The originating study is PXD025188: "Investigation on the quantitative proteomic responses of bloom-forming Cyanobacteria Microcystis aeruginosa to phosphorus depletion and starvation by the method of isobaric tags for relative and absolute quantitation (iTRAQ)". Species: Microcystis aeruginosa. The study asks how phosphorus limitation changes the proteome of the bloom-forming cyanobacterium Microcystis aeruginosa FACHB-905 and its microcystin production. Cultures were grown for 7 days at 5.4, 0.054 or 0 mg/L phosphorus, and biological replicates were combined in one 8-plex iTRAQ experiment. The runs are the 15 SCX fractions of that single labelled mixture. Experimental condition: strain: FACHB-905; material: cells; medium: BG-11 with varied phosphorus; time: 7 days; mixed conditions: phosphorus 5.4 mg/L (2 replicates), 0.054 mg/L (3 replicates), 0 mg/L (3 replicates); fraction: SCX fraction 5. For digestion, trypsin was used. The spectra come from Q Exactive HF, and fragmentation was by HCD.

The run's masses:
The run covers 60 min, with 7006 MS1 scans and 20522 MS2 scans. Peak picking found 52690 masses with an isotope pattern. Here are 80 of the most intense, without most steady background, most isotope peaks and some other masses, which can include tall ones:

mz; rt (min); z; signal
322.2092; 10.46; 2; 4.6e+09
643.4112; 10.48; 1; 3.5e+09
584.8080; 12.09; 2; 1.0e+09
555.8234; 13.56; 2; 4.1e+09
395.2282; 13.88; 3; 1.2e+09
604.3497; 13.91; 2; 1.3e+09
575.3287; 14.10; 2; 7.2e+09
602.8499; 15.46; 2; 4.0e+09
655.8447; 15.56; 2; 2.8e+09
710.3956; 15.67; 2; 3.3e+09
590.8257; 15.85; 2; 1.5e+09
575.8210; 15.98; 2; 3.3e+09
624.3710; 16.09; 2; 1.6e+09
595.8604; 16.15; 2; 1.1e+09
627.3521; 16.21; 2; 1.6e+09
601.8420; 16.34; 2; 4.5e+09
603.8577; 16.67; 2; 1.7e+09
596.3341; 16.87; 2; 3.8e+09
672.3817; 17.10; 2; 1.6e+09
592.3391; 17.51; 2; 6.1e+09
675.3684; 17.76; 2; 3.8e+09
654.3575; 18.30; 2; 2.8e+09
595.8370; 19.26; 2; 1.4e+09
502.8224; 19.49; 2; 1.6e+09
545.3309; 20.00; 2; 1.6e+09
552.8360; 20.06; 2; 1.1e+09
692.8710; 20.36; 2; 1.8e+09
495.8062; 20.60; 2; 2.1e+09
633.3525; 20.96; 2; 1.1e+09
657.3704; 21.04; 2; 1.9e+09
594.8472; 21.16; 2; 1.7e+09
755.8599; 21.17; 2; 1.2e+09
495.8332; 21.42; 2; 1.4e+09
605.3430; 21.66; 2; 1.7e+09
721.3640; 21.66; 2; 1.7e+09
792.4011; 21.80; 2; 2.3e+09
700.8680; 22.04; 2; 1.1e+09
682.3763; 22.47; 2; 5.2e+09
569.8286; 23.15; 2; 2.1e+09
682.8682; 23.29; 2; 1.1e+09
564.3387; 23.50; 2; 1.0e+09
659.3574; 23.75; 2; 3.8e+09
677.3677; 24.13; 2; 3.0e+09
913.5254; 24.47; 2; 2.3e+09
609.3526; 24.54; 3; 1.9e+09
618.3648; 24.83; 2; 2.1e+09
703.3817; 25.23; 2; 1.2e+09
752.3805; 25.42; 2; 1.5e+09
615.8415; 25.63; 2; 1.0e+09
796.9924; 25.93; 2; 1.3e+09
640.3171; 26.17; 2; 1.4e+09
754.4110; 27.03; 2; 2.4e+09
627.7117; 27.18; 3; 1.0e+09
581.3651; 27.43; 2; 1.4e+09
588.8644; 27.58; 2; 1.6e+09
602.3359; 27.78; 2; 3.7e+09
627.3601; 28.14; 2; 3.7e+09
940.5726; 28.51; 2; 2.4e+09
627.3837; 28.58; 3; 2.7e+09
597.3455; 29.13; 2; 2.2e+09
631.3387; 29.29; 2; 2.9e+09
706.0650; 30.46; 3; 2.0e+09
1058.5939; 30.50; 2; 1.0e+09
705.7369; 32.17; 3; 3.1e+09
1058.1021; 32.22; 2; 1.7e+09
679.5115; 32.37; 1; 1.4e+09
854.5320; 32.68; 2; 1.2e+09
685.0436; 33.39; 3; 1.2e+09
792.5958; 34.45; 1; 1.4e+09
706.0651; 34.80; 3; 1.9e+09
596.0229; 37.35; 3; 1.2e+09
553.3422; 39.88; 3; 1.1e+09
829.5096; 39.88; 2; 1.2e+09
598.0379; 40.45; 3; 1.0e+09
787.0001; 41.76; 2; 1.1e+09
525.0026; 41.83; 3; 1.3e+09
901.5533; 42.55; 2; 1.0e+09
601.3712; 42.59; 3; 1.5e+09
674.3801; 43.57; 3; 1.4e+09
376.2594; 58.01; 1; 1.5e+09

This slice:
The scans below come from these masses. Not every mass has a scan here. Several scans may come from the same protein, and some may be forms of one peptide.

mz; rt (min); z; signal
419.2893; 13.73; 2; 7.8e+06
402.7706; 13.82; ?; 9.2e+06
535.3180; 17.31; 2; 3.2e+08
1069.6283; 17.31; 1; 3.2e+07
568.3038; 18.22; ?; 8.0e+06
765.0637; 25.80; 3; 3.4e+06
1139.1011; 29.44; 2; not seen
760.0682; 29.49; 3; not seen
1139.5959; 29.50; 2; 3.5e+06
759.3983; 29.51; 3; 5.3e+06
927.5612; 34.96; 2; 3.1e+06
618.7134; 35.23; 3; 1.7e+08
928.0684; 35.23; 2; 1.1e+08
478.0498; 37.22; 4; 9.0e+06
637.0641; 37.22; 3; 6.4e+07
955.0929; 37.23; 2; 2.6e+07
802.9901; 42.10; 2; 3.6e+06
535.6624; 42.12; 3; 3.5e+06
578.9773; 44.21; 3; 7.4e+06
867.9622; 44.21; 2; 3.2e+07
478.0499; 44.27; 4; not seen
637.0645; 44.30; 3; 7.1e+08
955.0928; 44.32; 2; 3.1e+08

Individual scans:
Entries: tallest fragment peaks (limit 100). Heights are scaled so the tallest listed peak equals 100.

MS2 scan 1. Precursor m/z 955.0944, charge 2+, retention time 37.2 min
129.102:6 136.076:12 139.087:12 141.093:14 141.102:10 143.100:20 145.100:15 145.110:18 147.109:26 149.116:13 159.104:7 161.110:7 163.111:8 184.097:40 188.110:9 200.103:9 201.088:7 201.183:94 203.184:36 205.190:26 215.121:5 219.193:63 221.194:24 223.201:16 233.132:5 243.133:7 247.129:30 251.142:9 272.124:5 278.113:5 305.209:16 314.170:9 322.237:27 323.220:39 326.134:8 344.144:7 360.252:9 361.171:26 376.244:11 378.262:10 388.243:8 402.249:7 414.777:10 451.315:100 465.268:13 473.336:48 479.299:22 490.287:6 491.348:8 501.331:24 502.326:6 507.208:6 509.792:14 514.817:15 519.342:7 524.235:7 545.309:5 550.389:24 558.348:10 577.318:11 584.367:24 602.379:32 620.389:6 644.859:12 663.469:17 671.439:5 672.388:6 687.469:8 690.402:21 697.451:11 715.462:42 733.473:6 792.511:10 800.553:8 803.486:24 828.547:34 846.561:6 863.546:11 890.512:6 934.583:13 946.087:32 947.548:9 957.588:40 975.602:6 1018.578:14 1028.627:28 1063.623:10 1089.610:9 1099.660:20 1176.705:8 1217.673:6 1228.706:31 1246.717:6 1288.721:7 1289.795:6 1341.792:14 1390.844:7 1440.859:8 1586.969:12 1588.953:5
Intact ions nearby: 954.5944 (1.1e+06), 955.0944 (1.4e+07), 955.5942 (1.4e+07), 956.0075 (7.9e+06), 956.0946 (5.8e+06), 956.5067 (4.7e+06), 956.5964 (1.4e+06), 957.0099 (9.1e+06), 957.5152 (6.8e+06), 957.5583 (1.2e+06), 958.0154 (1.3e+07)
Annotated peaks: 451.315 [y1]; 550.389 [y2]; 663.469 [y3]; 792.511 [y4]; 863.546 [y5]; 934.583 [y6]; 1063.623 [y7]; 1176.705 [y8]; 1289.795 [y9]; 1390.844 [y10]; 519.342 [b2]; 620.389 [b3]; 733.473 [b4]; 846.561 [b5]; 975.602 [b6]; 1246.717 [b9]; 501.331 [b2-H2O]; 602.379 [b3-H2O]; 715.462 [b4-H2O]; 828.547 [b5-H2O]; 957.588 [b6-H2O]; 1028.627 [b7-H2O]; 1099.660 [b8-H2O]; 1228.706 [b9-H2O]; 1341.792 [b10-H2O]; 1440.859 [b11-H2O]; 378.262 [a1]; 491.348 [a2]; 946.087 [prec-H2O++]; 272.124 [internal EAA]; 314.170 [internal LEA]; 305.209 [whole tag]
Peptide: [iTRAQ8plex]-TLTLLEAAELVK[iTRAQ8plex]
Conf.: 99%
Source protein: Large ribosomal subunit protein bL12 (rplL, B3DFA3)

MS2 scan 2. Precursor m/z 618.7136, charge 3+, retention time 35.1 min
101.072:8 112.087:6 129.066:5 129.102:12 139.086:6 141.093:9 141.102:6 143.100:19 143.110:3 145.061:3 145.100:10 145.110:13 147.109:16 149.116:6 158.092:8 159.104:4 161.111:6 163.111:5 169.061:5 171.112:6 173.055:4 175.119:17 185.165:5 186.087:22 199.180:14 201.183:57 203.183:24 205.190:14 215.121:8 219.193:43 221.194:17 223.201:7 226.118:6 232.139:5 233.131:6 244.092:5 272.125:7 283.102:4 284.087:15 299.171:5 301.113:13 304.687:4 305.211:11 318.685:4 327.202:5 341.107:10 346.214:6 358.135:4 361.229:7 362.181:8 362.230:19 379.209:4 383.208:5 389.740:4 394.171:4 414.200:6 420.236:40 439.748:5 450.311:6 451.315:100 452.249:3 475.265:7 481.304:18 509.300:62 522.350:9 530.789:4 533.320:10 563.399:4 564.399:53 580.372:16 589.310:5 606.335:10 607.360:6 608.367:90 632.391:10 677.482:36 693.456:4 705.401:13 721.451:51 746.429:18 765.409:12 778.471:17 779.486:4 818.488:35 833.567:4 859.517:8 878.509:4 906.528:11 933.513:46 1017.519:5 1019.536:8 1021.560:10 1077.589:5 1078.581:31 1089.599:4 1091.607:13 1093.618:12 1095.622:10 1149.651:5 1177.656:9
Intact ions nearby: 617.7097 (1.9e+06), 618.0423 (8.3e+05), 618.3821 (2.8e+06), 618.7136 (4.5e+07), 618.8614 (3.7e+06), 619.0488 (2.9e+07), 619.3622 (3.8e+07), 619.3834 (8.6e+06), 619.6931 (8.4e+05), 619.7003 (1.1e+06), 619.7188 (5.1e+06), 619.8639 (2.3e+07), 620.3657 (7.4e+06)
Annotated peaks: 451.315 [y1]; 564.399 [y2]; 677.482 [y3]; 833.567 [y5]; 362.230 [b1]; 509.300 [b2]; 608.367 [b3]; 721.451 [b4]; 778.471 [b5]; 906.528 [b6]; 1021.560 [b7]; 1078.581 [b8]; 481.304 [a2]; 580.372 [a3]; 693.456 [a4]; 272.125 [internal N[Deamidated]GV]; 299.171 [internal LGQ]; 301.113 [internal GQN[Deamidated]]; 358.135 [internal GQN[Deamidated]G]; 101.072 [imm Q]; 305.211 [whole tag]
Peptide: [iTRAQ8plex]-GFVLGQN[Deamidated]GVLLK[iTRAQ8plex]
Conf.: 99%
Source protein: Photosystem II assembly protein Ycf48 (ycf48, B3DF98)

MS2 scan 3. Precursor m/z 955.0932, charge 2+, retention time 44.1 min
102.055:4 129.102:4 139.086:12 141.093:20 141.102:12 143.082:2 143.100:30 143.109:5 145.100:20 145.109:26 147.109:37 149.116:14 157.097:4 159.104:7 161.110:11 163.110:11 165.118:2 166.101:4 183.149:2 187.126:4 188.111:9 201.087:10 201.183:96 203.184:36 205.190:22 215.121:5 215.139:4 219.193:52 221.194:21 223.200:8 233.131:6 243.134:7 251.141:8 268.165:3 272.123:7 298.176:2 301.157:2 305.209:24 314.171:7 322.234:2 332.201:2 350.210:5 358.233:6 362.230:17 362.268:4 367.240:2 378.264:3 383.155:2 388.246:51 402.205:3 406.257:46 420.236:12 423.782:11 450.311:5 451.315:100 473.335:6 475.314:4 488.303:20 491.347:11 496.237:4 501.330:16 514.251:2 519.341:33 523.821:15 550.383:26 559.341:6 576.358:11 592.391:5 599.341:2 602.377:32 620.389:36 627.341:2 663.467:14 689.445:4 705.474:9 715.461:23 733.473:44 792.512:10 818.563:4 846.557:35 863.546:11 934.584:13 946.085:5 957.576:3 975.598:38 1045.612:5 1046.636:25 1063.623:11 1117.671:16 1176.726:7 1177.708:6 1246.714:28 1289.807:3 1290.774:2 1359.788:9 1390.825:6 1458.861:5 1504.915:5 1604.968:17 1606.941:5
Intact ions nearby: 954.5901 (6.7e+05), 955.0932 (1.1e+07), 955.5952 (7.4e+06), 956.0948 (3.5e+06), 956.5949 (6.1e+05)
The same precursor as scan 1, but 7 min later. The peaks in common include that scan's y1, y2, y3, y4, y5, y6, y7 and y10.
Annotated peaks: 451.315 [y1]; 550.383 [y2]; 663.467 [y3]; 792.512 [y4]; 863.546 [y5]; 934.584 [y6]; 1063.623 [y7]; 1390.825 [y10]; 406.257 [b1]; 519.341 [b2]; 620.389 [b3]; 733.473 [b4]; 846.557 [b5]; 975.598 [b6]; 1046.636 [b7]; 1117.671 [b8]; 1246.714 [b9]; 1359.788 [b10]; 1458.861 [b11]; 1045.612 [y7-H2O]; 501.330 [b2-H2O]; 602.377 [b3-H2O]; 715.461 [b4-H2O]; 378.264 [a1]; 491.347 [a2]; 592.391 [a3]; 705.474 [a4]; 818.563 [a5]; 946.085 [prec-H2O++]; 143.082 [internal AA]; 201.087 [internal EA]; 215.139 [internal LT]; 243.134 [internal LE]; 272.123 [internal EAA]; 314.171 [internal LEA]; 102.055 [imm E]; 305.209 [whole tag]
Peptide: [iTRAQ8plex]-TLTLLEAAELVK[iTRAQ8plex]
Conf.: 99%
Source protein: Large ribosomal subunit protein bL12 (rplL, B3DFA3)

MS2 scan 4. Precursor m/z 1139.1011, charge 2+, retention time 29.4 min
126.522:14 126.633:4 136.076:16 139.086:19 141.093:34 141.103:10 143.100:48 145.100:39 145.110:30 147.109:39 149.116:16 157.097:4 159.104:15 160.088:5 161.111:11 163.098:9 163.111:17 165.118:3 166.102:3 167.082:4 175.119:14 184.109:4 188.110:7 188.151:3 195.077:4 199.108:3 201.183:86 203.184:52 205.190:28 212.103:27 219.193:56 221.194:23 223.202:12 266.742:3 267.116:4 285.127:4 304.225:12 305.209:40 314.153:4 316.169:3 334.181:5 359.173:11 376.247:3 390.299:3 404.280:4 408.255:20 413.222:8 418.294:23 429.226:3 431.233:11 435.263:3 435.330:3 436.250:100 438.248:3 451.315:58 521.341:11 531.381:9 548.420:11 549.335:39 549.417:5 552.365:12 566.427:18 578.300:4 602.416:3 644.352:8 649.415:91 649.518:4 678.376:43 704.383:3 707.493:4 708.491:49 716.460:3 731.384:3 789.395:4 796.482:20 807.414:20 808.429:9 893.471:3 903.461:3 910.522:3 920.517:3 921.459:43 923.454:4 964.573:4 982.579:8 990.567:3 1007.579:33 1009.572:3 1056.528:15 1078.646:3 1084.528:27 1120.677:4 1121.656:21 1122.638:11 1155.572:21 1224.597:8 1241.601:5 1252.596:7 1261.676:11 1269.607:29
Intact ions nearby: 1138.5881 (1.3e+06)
Annotated peaks: 451.315 [y1]; 552.365 [y2]; 649.415 [y3]; 796.482 [y4]; 910.522 [y5]; 1007.579 [y6]; 436.250 [b1]; 549.335 [b2]; 678.376 [b3]; 807.414 [b4]; 921.459 [b5]; 1084.528 [b6]; 1155.572 [b7]; 1269.607 [b8]; 789.395 [b4-H2O]; 903.461 [b5-H2O]; 408.255 [a1]; 521.341 [a2]; 893.471 [a5]; 1056.528 [a6]; 1241.601 [a8]; 136.076 [imm Y]; 305.209 [whole tag]
Peptide: [iTRAQ8plex]-MLEENYANPNFPTK[iTRAQ8plex] selected as M+1
Conf.: 99%
Source protein: 3-hydroxyacid dehydrogenase (MAE_06400, B0JPF1)

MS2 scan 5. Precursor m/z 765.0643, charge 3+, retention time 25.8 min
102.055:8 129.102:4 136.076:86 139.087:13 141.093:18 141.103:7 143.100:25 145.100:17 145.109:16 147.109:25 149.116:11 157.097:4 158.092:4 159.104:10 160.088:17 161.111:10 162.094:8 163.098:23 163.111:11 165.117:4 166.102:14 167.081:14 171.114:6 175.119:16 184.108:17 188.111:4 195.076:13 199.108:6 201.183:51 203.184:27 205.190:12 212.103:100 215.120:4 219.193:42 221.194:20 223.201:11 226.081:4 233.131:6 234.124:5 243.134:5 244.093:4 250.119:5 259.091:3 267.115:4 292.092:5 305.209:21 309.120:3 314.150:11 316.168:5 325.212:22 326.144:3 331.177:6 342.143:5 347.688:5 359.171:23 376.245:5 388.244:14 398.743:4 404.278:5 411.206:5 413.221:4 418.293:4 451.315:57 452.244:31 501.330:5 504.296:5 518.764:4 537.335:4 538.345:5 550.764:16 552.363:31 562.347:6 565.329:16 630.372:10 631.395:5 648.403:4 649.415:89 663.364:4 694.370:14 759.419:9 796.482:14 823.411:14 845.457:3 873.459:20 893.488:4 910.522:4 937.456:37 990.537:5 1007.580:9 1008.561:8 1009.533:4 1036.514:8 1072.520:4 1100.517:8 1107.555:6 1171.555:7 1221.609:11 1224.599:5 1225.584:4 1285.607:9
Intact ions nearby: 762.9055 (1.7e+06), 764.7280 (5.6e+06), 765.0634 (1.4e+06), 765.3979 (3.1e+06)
Annotated peaks: 451.315 [y1]; 552.363 [y2]; 649.415 [y3]; 325.212 [y3++]; 796.482 [y4]; 398.743 [y4++]; 910.522 [y5]; 1007.580 [y6]; 504.296 [y6++]; 452.244 [b1]; 565.329 [b2]; 694.370 [b3]; 823.411 [b4]; 937.456 [b5]; 1100.517 [b6]; 1171.555 [b7]; 1285.607 [b8]; 501.330 [b2-CH4SO]; 630.372 [b3-CH4SO]; 759.419 [b4-CH4SO]; 873.459 [b5-CH4SO]; 1036.514 [b6-CH4SO]; 1107.555 [b7-CH4SO]; 537.335 [a2]; 1072.520 [a6]; 326.144 [internal NPN]; 359.171 [internal PNF]; 102.055 [imm E]; 136.076 [imm Y]; 305.209 [whole tag]
Peptide: [iTRAQ8plex]-M[Oxidation]LEENYANPNFPTK[iTRAQ8plex] selected as M+1
Conf.: 99%
Source protein: 3-hydroxyacid dehydrogenase (MAE_06400, B0JPF1)

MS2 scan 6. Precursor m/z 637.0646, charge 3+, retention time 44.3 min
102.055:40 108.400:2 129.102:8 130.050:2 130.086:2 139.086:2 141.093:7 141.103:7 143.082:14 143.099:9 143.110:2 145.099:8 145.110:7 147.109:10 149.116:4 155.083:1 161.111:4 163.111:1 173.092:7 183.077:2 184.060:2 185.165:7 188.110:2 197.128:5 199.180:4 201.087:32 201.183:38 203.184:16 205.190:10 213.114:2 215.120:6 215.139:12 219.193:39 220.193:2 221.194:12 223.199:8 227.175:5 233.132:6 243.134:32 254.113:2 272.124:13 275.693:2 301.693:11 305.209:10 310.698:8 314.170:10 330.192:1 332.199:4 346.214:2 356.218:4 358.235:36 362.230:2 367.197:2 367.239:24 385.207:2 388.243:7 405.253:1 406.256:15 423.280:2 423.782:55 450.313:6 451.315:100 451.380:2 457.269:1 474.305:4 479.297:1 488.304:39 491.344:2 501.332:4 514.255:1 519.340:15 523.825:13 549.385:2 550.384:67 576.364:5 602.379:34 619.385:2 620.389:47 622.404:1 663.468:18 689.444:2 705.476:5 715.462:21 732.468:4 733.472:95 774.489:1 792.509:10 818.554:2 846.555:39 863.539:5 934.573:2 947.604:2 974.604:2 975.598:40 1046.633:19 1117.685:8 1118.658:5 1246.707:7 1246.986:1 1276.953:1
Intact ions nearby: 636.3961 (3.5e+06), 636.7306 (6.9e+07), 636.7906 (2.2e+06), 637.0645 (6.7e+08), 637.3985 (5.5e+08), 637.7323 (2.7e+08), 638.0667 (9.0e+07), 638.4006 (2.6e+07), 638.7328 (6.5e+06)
The same neutral mass as scan 3, in a different charge state and at about the same time. Shared peaks include scan 3's b7, b9, y1, y2, y3, y4, y5 and y6.
Annotated peaks: 451.315 [y1]; 550.384 [y2]; 275.693 [y2++]; 663.468 [y3]; 792.509 [y4]; 863.539 [y5]; 934.573 [y6]; 406.256 [b1]; 519.340 [b2]; 620.389 [b3]; 733.472 [b4]; 846.555 [b5]; 975.598 [b6]; 1046.633 [b7]; 1246.707 [b9]; 388.243 [y4-NH3++]; 501.332 [b2-H2O]; 602.379 [b3-H2O]; 715.462 [b4-H2O]; 491.344 [a2]; 705.476 [a4]; 818.554 [a5]; 947.604 [a6]; 143.082 [internal AA]; 173.092 [internal EA-CO]; 183.077 [internal EA-H2O]; 197.128 [internal LT-H2O]; 199.180 [internal LL-CO]; 201.087 [internal EA]; 215.139 [internal LT]; 227.175 [internal LL]; 243.134 [internal LE]; 254.113 [internal EAA-H2O]; 272.124 [internal EAA]; 314.170 [internal LEA]; 356.218 [internal LLE]; 385.207 [internal LEAA]; 102.055 [imm E]; 305.209 [whole tag]
Peptide: [iTRAQ8plex]-TLTLLEAAELVK[iTRAQ8plex]
Conf.: 99%
Source protein: Large ribosomal subunit protein bL12 (rplL, B3DFA3)

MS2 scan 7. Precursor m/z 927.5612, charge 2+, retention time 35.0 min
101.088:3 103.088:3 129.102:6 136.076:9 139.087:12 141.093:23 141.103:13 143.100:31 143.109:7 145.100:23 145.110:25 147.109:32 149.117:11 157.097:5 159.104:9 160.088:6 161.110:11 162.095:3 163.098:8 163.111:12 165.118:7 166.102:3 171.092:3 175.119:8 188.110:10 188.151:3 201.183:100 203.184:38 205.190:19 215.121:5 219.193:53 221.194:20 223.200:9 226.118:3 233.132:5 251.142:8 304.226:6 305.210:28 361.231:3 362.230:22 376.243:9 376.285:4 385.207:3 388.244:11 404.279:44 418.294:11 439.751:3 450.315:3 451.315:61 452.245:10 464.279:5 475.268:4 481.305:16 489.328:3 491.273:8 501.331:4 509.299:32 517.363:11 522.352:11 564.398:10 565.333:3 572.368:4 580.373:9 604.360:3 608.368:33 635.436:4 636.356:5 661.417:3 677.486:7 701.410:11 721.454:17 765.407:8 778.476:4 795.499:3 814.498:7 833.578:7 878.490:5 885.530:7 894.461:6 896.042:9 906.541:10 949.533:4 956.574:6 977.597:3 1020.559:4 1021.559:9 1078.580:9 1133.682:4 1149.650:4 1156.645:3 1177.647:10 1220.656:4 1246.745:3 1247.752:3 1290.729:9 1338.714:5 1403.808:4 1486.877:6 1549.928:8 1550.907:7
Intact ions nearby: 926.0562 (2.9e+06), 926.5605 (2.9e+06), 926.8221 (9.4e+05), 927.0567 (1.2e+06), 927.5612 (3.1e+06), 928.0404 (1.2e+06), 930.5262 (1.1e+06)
Same neutral mass as scan 2, in a different charge state and at about the same time. The peaks in common include scan 2's b5, b6, b7, b8, y1, y2, y3 and y5.
Annotated peaks: 451.315 [y1]; 564.398 [y2]; 677.486 [y3]; 833.578 [y5]; 1133.682 [y8]; 1246.745 [y9]; 362.230 [b1]; 509.299 [b2]; 608.368 [b3]; 721.454 [b4]; 778.476 [b5]; 906.541 [b6]; 1021.559 [b7]; 1078.580 [b8]; 1177.647 [b9]; 1290.729 [b10]; 1403.808 [b11]; 481.305 [a2]; 580.373 [a3]; 1149.650 [a9]; 385.207 [internal N[Deamidated]GVL]; 305.210 [whole tag]; 1247.752 [y9 isotope]
Peptide: [iTRAQ8plex]-GFVLGQN[Deamidated]GVLLK[iTRAQ8plex]
Conf.: 98%
Source protein: Photosystem II assembly protein Ycf48 (ycf48, B3DF98)

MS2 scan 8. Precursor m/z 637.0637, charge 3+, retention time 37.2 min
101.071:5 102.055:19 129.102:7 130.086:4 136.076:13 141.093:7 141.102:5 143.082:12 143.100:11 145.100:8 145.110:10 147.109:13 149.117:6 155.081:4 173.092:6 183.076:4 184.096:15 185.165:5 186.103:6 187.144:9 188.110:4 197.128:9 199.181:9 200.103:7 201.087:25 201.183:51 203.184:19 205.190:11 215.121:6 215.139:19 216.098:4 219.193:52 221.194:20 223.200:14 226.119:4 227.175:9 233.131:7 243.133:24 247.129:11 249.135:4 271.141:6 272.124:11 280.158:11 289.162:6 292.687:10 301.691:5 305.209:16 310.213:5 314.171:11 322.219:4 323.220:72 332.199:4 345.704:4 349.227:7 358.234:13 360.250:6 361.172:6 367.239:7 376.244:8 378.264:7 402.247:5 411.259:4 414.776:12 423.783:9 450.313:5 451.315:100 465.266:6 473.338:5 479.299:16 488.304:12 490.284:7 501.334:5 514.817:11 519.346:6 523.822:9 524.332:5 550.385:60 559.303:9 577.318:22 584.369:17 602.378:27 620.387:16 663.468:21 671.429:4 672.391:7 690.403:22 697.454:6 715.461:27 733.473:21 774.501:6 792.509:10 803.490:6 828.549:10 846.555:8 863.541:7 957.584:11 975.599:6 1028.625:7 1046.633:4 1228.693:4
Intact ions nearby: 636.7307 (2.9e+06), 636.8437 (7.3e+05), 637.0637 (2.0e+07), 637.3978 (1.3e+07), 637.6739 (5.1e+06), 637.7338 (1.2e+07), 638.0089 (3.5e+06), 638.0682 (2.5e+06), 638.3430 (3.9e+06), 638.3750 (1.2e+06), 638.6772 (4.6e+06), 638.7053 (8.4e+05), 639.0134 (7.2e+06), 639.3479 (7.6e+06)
The same neutral mass as scan 3, at another charge, but 7 min earlier. The peaks in common include scan 3's b5, b6, b7, y1, y2, y3, y4 and y5.
Annotated peaks: 451.315 [y1]; 550.385 [y2]; 663.468 [y3]; 792.509 [y4]; 863.541 [y5]; 519.346 [b2]; 620.387 [b3]; 733.473 [b4]; 846.555 [b5]; 975.599 [b6]; 1046.633 [b7]; 774.501 [y4-H2O]; 501.334 [b2-H2O]; 602.378 [b3-H2O]; 715.461 [b4-H2O]; 828.549 [b5-H2O]; 957.584 [b6-H2O]; 1028.625 [b7-H2O]; 1228.693 [b9-H2O]; 378.264 [a1]; 272.124 [internal EAA]; 314.171 [internal LEA]; 102.055 [imm E]; 305.209 [whole tag]
Peptide: [iTRAQ8plex]-TLTLLEAAELVK[iTRAQ8plex]
Conf.: 99%
Source protein: Large ribosomal subunit protein bL12 (rplL, B3DFA3)

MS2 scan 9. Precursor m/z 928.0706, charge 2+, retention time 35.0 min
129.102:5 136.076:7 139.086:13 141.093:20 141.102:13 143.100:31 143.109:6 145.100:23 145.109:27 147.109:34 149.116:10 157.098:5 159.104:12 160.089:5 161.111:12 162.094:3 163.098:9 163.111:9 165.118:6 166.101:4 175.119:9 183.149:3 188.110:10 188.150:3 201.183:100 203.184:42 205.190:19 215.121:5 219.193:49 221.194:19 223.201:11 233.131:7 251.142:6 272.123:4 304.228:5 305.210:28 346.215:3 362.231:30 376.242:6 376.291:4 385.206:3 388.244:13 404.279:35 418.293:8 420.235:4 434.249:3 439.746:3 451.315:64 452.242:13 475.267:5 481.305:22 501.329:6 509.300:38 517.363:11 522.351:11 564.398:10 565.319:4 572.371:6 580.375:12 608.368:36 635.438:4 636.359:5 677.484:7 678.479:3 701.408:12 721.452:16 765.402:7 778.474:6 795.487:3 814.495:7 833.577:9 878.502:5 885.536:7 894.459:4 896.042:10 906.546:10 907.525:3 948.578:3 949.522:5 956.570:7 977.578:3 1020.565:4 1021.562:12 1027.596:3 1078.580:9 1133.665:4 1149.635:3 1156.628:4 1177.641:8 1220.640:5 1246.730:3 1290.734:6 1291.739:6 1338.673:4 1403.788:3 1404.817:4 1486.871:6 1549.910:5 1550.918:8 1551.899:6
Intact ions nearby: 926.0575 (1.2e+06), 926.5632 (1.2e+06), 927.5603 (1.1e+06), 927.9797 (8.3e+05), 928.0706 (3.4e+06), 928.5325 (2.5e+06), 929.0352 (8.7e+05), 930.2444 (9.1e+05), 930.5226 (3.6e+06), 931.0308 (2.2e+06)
Annotated peaks: 451.315 [y1]; 564.398 [y2]; 677.484 [y3]; 833.577 [y5]; 1133.665 [y8]; 362.231 [b1]; 509.300 [b2]; 608.368 [b3]; 721.452 [b4]; 778.474 [b5]; 906.546 [b6]; 1021.562 [b7]; 1078.580 [b8]; 1177.641 [b9]; 1290.734 [b10]; 481.305 [a2]; 580.375 [a3]; 272.123 [internal N[Deamidated]GV]; 385.206 [internal N[Deamidated]GVL]; 305.210 [whole tag]; 1291.739 [b10 isotope]
Peptide: [iTRAQ8plex]-GFVLGQN[Deamidated]GVLLK[iTRAQ8plex] selected as M+1
Conf.: 85%
Competing matches: something else (prob. 15%)
Source protein: Photosystem II assembly protein Ycf48 (ycf48, B3DF98)

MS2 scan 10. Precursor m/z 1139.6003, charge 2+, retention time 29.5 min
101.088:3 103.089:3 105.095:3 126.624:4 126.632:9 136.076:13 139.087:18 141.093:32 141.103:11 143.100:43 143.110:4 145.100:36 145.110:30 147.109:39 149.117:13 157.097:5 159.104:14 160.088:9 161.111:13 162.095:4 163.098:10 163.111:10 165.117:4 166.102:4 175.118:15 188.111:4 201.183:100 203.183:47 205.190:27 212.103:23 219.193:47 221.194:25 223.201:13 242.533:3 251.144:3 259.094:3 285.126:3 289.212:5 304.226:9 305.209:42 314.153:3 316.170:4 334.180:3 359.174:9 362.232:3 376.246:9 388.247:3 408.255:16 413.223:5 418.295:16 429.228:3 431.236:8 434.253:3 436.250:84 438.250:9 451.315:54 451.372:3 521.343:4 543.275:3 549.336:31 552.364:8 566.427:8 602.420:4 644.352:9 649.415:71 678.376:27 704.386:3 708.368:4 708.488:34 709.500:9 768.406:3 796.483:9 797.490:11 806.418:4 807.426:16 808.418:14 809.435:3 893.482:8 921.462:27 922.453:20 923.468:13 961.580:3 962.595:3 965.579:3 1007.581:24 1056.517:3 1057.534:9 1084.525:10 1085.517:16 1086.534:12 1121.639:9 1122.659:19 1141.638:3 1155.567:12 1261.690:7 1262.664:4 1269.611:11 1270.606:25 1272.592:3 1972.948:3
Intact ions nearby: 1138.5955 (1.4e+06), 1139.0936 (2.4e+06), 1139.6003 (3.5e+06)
Annotated peaks: 451.315 [y1]; 552.364 [y2]; 649.415 [y3]; 796.483 [y4]; 1007.581 [y6]; 1121.639 [y7]; 436.250 [b1]; 549.336 [b2]; 678.376 [b3]; 807.426 [b4]; 921.462 [b5]; 1084.525 [b6]; 1155.567 [b7]; 1269.611 [b8]; 408.255 [a1]; 521.343 [a2]; 136.076 [imm Y]; 797.490 [y4 isotope]; 1270.606 [b8 isotope]
Peptide: [iTRAQ8plex]-MLEENYANPNFPTK[iTRAQ8plex] selected as M+2
Conf.: 99%
Source protein: 3-hydroxyacid dehydrogenase (MAE_06400, B0JPF1)

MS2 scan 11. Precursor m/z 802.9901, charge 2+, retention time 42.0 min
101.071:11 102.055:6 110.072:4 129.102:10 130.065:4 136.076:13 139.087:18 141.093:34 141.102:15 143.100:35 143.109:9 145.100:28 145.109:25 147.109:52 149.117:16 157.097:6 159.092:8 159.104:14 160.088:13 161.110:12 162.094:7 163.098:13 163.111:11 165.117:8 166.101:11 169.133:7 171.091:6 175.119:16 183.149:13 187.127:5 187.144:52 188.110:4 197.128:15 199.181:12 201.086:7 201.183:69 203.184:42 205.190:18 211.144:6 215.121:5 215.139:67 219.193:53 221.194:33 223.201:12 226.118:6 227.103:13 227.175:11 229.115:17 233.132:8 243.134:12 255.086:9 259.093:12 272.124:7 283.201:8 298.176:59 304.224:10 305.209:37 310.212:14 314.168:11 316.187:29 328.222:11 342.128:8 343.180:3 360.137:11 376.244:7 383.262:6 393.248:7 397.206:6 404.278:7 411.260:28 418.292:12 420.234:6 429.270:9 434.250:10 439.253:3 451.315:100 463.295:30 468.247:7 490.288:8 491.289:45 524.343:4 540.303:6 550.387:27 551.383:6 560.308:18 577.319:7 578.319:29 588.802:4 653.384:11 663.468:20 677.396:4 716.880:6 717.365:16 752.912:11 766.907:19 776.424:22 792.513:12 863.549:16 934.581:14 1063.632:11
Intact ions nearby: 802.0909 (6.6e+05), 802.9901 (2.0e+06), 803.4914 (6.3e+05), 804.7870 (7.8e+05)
Relative to scan 8, this peptide measures about 304.20 Da lighter. Shared peaks include that scan's y1, y2, y3, y4 and y5. Shifted by that mass: scan 8's b2 to 215.139, b3 to 316.187, b4 to 429.270.
Annotated peaks: 451.315 [y1]; 550.387 [y2]; 663.468 [y3]; 792.513 [y4]; 863.549 [y5]; 934.581 [y6]; 1063.632 [y7]; 215.139 [b2]; 316.187 [b3]; 429.270 [b4]; 197.128 [b2-H2O]; 298.176 [b3-H2O]; 411.260 [b4-H2O]; 524.343 [b5-H2O]; 653.384 [b6-H2O]; 187.144 [a2]; 272.124 [internal EAA]; 310.212 [internal LTL-H2O]; 314.168 [internal LEA]; 328.222 [internal LTL]; 102.055 [imm E]
Peptide: TLTLLEAAELVK[iTRAQ8plex]
Conf.: 99%
Source protein: Large ribosomal subunit protein bL12 (rplL, B3DFA3)

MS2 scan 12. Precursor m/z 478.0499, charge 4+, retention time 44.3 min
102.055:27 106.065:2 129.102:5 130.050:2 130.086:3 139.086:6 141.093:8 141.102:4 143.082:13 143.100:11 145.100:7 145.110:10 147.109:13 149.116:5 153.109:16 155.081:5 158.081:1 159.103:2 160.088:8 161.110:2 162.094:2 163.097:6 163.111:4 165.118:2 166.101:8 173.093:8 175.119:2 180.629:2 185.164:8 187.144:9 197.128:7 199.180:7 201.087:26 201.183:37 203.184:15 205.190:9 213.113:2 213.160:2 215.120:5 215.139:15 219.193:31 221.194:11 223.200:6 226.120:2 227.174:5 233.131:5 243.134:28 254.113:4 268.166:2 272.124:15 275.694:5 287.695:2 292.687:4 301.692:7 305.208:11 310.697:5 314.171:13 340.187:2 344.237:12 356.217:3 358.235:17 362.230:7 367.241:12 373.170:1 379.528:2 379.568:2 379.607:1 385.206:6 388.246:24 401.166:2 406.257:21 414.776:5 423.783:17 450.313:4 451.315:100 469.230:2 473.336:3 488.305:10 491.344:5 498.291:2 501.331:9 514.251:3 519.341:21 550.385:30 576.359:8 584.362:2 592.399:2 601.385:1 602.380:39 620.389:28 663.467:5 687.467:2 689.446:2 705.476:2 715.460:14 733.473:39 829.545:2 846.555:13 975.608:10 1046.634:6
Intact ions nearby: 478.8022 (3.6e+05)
Same neutral mass as scan 8, in a different charge state, but 7 min later. The peaks in common include scan 8's b2, b3, b4, b5, b7, y1, y2 and y3.
Annotated peaks: 451.315 [y1]; 550.385 [y2]; 275.694 [y2++]; 663.467 [y3]; 406.257 [b1]; 519.341 [b2]; 620.389 [b3]; 733.473 [b4]; 846.555 [b5]; 1046.634 [b7]; 388.246 [y4-NH3++]; 501.331 [b2-H2O]; 602.380 [b3-H2O]; 715.460 [b4-H2O]; 491.344 [a2]; 592.399 [a3]; 705.476 [a4]; 254.113 [internal EAA-H2O]; 272.124 [internal EAA]; 314.171 [internal LEA]; 356.217 [internal LLE]; 385.206 [internal LEAA]; 401.166 [internal EAAE]; 102.055 [imm E]; 305.208 [whole tag]
Peptide: [iTRAQ8plex]-TLTLLEAAELVK[iTRAQ8plex]
Conf.: 99%
Source protein: Large ribosomal subunit protein bL12 (rplL, B3DFA3)

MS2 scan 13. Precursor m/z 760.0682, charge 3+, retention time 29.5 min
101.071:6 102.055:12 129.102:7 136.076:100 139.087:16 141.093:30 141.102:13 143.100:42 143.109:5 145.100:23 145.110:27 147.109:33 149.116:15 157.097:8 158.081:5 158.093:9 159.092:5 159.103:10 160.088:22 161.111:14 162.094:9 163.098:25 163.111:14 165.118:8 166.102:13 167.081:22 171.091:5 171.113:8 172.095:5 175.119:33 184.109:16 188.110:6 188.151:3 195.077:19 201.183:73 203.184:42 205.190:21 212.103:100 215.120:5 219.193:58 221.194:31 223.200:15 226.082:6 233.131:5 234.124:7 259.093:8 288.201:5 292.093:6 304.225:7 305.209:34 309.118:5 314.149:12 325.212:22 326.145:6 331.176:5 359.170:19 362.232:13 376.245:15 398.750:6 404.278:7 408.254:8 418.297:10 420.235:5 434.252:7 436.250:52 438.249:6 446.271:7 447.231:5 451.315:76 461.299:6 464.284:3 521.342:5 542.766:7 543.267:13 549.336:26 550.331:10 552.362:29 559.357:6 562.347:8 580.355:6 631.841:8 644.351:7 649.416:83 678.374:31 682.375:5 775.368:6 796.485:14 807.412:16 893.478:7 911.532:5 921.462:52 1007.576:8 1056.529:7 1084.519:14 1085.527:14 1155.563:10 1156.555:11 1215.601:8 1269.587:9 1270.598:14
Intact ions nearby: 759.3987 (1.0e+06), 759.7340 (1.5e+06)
Annotated peaks: 451.315 [y1]; 552.362 [y2]; 649.416 [y3]; 325.212 [y3++]; 796.485 [y4]; 398.750 [y4++]; 1007.576 [y6]; 436.250 [b1]; 549.336 [b2]; 678.374 [b3]; 807.412 [b4]; 921.462 [b5]; 1084.519 [b6]; 1155.563 [b7]; 1269.587 [b8]; 408.254 [a1]; 521.342 [a2]; 1056.529 [a6]; 326.145 [internal NPN]; 359.170 [internal PNF]; 102.055 [imm E]; 136.076 [imm Y]; 305.209 [whole tag]; 1085.527 [b6 isotope]; 1270.598 [b8 isotope]
Peptide: [iTRAQ8plex]-MLEENYANPNFPTK[iTRAQ8plex] selected as M+2
Conf.: 95%
Source protein: 3-hydroxyacid dehydrogenase (MAE_06400, B0JPF1)

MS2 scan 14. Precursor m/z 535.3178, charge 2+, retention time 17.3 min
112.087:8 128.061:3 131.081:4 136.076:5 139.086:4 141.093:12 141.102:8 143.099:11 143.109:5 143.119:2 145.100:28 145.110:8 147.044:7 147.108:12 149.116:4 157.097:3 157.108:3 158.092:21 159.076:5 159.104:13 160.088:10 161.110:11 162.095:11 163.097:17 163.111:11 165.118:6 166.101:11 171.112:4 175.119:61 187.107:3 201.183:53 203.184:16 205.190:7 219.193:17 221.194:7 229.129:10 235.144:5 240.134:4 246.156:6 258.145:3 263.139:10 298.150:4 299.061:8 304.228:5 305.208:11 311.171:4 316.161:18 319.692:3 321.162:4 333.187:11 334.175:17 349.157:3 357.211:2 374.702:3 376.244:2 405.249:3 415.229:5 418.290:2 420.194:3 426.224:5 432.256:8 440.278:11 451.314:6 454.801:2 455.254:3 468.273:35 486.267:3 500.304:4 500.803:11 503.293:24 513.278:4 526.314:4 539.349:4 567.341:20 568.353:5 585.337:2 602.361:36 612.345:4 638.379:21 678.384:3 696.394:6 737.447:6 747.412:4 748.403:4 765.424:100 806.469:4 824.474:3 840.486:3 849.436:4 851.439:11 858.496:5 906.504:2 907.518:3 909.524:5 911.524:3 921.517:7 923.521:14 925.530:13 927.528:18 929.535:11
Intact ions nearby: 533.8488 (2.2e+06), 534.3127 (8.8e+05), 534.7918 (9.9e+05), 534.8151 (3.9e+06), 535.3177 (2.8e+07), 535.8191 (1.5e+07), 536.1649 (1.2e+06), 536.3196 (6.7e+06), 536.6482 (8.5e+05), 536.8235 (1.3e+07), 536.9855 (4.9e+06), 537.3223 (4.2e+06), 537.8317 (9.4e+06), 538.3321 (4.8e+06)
Annotated peaks: 175.119 [y1]; 246.156 [y2]; 333.187 [y3]; 432.256 [y4]; 503.293 [y5]; 602.361 [y6]; 468.273 [b1]; 567.341 [b2]; 638.379 [b3]; 737.447 [b4]; 824.474 [b5]; 157.108 [y1-H2O]; 158.092 [y1-NH3]; 229.129 [y2-NH3]; 316.161 [y3-NH3]; 415.229 [y4-NH3]; 486.267 [y5-NH3]; 585.337 [y6-NH3]; 806.469 [b5-H2O]; 440.278 [a1]; 539.349 [a2]; 526.314 [prec-H2O++]; 240.134 [internal AVS-H2O]; 258.145 [internal AVS]; 357.211 [internal VAVS]; 112.087 [imm R-NH3]; 136.076 [imm Y]
Peptide: [iTRAQ8plex]-YVAVSAR
Conf.: 99%
Source protein: Photosystem II assembly protein Ycf48 (ycf48, B3DF98)

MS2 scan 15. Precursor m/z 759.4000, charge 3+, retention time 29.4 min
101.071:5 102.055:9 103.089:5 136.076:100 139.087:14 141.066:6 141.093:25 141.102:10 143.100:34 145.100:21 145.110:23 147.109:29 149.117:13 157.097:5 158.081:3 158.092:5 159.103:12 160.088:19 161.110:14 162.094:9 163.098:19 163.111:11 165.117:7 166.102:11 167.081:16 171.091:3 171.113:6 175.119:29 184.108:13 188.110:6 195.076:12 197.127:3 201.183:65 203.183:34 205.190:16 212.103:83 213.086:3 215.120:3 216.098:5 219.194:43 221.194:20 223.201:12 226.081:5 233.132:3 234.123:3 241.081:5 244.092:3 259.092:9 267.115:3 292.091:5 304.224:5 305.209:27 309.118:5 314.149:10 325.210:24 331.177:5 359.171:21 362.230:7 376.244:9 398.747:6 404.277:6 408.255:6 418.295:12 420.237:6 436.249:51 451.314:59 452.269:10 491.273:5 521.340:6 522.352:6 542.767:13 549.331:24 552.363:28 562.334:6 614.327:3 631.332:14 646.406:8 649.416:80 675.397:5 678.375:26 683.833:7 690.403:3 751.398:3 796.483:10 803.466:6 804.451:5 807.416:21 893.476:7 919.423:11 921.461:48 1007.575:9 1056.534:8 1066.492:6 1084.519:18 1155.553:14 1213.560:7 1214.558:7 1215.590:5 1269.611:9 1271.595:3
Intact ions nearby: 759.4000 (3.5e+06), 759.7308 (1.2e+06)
Annotated peaks: 451.314 [y1]; 552.363 [y2]; 649.416 [y3]; 325.210 [y3++]; 796.483 [y4]; 398.747 [y4++]; 1007.575 [y6]; 436.249 [b1]; 549.331 [b2]; 678.375 [b3]; 807.416 [b4]; 921.461 [b5]; 1084.519 [b6]; 1155.553 [b7]; 1269.611 [b8]; 408.255 [a1]; 521.340 [a2]; 359.171 [internal PNF]; 102.055 [imm E]; 136.076 [imm Y]; 305.209 [whole tag]
Peptide: [iTRAQ8plex]-MLEENYANPNFPTK[iTRAQ8plex]
Conf.: 99%
Source protein: 3-hydroxyacid dehydrogenase (MAE_06400, B0JPF1)

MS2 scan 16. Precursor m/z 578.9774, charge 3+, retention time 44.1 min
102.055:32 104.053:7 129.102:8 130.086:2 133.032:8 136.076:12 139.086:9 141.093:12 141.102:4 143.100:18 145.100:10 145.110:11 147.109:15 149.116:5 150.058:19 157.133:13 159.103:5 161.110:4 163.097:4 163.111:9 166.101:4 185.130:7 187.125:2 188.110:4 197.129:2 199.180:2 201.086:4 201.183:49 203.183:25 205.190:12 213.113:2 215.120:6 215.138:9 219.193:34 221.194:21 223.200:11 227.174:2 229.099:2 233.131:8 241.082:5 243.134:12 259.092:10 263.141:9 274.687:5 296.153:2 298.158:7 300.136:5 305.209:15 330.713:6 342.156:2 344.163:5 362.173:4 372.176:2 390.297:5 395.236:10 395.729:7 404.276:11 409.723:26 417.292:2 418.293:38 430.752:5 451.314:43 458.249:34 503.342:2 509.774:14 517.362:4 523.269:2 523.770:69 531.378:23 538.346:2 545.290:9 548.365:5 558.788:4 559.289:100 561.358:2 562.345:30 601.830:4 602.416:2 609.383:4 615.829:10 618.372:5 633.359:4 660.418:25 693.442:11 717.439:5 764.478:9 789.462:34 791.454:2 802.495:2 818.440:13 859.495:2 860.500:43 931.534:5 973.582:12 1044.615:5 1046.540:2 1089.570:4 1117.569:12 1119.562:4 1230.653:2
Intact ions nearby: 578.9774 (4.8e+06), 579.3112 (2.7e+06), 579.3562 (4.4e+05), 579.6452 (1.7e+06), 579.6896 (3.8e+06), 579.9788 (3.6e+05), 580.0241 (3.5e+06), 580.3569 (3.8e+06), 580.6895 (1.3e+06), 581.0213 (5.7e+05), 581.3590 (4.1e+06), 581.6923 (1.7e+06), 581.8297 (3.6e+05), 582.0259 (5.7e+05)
Annotated peaks: 150.058 [y1]; 263.141 [y2]; 633.359 [b3]; 818.440 [b5]; 409.723 [b5++]; 458.249 [b6++]; 1046.540 [b7]; 523.770 [b7++]; 1117.569 [b8]; 559.289 [b8++]; 1230.653 [b9]; 615.829 [b9++]; 1089.570 [a8]; 300.136 [internal APM]; 102.055 [imm E]; 104.053 [imm M]
Peptide: [iTRAQ8plex]-RGDNAPMAIIELM
Conf.: 99%
Source protein: Large ribosomal subunit protein bL17 (rplQ, B0JY37)

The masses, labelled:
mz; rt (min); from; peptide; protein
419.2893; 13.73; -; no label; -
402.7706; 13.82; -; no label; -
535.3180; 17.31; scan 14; [iTRAQ8plex]-YVAVSAR; ycf48
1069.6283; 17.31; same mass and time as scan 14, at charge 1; [iTRAQ8plex]-YVAVSAR; ycf48
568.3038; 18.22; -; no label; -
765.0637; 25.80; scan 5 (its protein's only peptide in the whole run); [iTRAQ8plex]-M[Oxidation]LEENYANPNFPTK[iTRAQ8plex] selected as M+1; 3-hydroxyacid dehydrogenase (B0JPF1) (rests on one peptide)
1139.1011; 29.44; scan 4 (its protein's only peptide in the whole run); [iTRAQ8plex]-MLEENYANPNFPTK[iTRAQ8plex] selected as M+1; 3-hydroxyacid dehydrogenase (B0JPF1) (rests on one peptide)
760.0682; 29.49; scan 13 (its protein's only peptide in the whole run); [iTRAQ8plex]-MLEENYANPNFPTK[iTRAQ8plex] selected as M+2; 3-hydroxyacid dehydrogenase (B0JPF1) (rests on one peptide)
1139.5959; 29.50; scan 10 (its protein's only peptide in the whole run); [iTRAQ8plex]-MLEENYANPNFPTK[iTRAQ8plex] selected as M+2; 3-hydroxyacid dehydrogenase (B0JPF1) (rests on one peptide)
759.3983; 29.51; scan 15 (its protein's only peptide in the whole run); [iTRAQ8plex]-MLEENYANPNFPTK[iTRAQ8plex]; 3-hydroxyacid dehydrogenase (B0JPF1) (rests on one peptide)
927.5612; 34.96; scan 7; [iTRAQ8plex]-GFVLGQN[Deamidated]GVLLK[iTRAQ8plex]; ycf48
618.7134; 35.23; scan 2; [iTRAQ8plex]-GFVLGQN[Deamidated]GVLLK[iTRAQ8plex]; ycf48
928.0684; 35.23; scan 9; [iTRAQ8plex]-GFVLGQN[Deamidated]GVLLK[iTRAQ8plex] selected as M+1; ycf48
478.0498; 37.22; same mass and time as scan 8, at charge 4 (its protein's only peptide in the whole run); [iTRAQ8plex]-TLTLLEAAELVK[iTRAQ8plex]; rplL (rests on one peptide)
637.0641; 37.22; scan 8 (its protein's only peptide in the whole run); [iTRAQ8plex]-TLTLLEAAELVK[iTRAQ8plex]; rplL (rests on one peptide)
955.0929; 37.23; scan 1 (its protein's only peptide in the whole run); [iTRAQ8plex]-TLTLLEAAELVK[iTRAQ8plex]; rplL (rests on one peptide)
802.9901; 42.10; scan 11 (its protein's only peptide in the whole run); TLTLLEAAELVK[iTRAQ8plex]; rplL (rests on one peptide)
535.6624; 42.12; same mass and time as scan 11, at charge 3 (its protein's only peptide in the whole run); TLTLLEAAELVK[iTRAQ8plex]; rplL (rests on one peptide)
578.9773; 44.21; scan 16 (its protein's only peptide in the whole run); [iTRAQ8plex]-RGDNAPMAIIELM; rplQ (rests on one peptide)
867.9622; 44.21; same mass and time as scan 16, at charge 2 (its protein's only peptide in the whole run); [iTRAQ8plex]-RGDNAPMAIIELM; rplQ (rests on one peptide)
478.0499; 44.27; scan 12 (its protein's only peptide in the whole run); [iTRAQ8plex]-TLTLLEAAELVK[iTRAQ8plex]; rplL (rests on one peptide)
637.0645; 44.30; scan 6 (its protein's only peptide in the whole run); [iTRAQ8plex]-TLTLLEAAELVK[iTRAQ8plex]; rplL (rests on one peptide)
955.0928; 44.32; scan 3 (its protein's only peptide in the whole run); [iTRAQ8plex]-TLTLLEAAELVK[iTRAQ8plex]; rplL (rests on one peptide)

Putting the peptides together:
- Scans 2, 7, 9 and 14: 2 peptides of Photosystem II assembly protein Ycf48 (ycf48, B3DF98). These scans cover residues 181-187 and 311-322 of its 330 residues.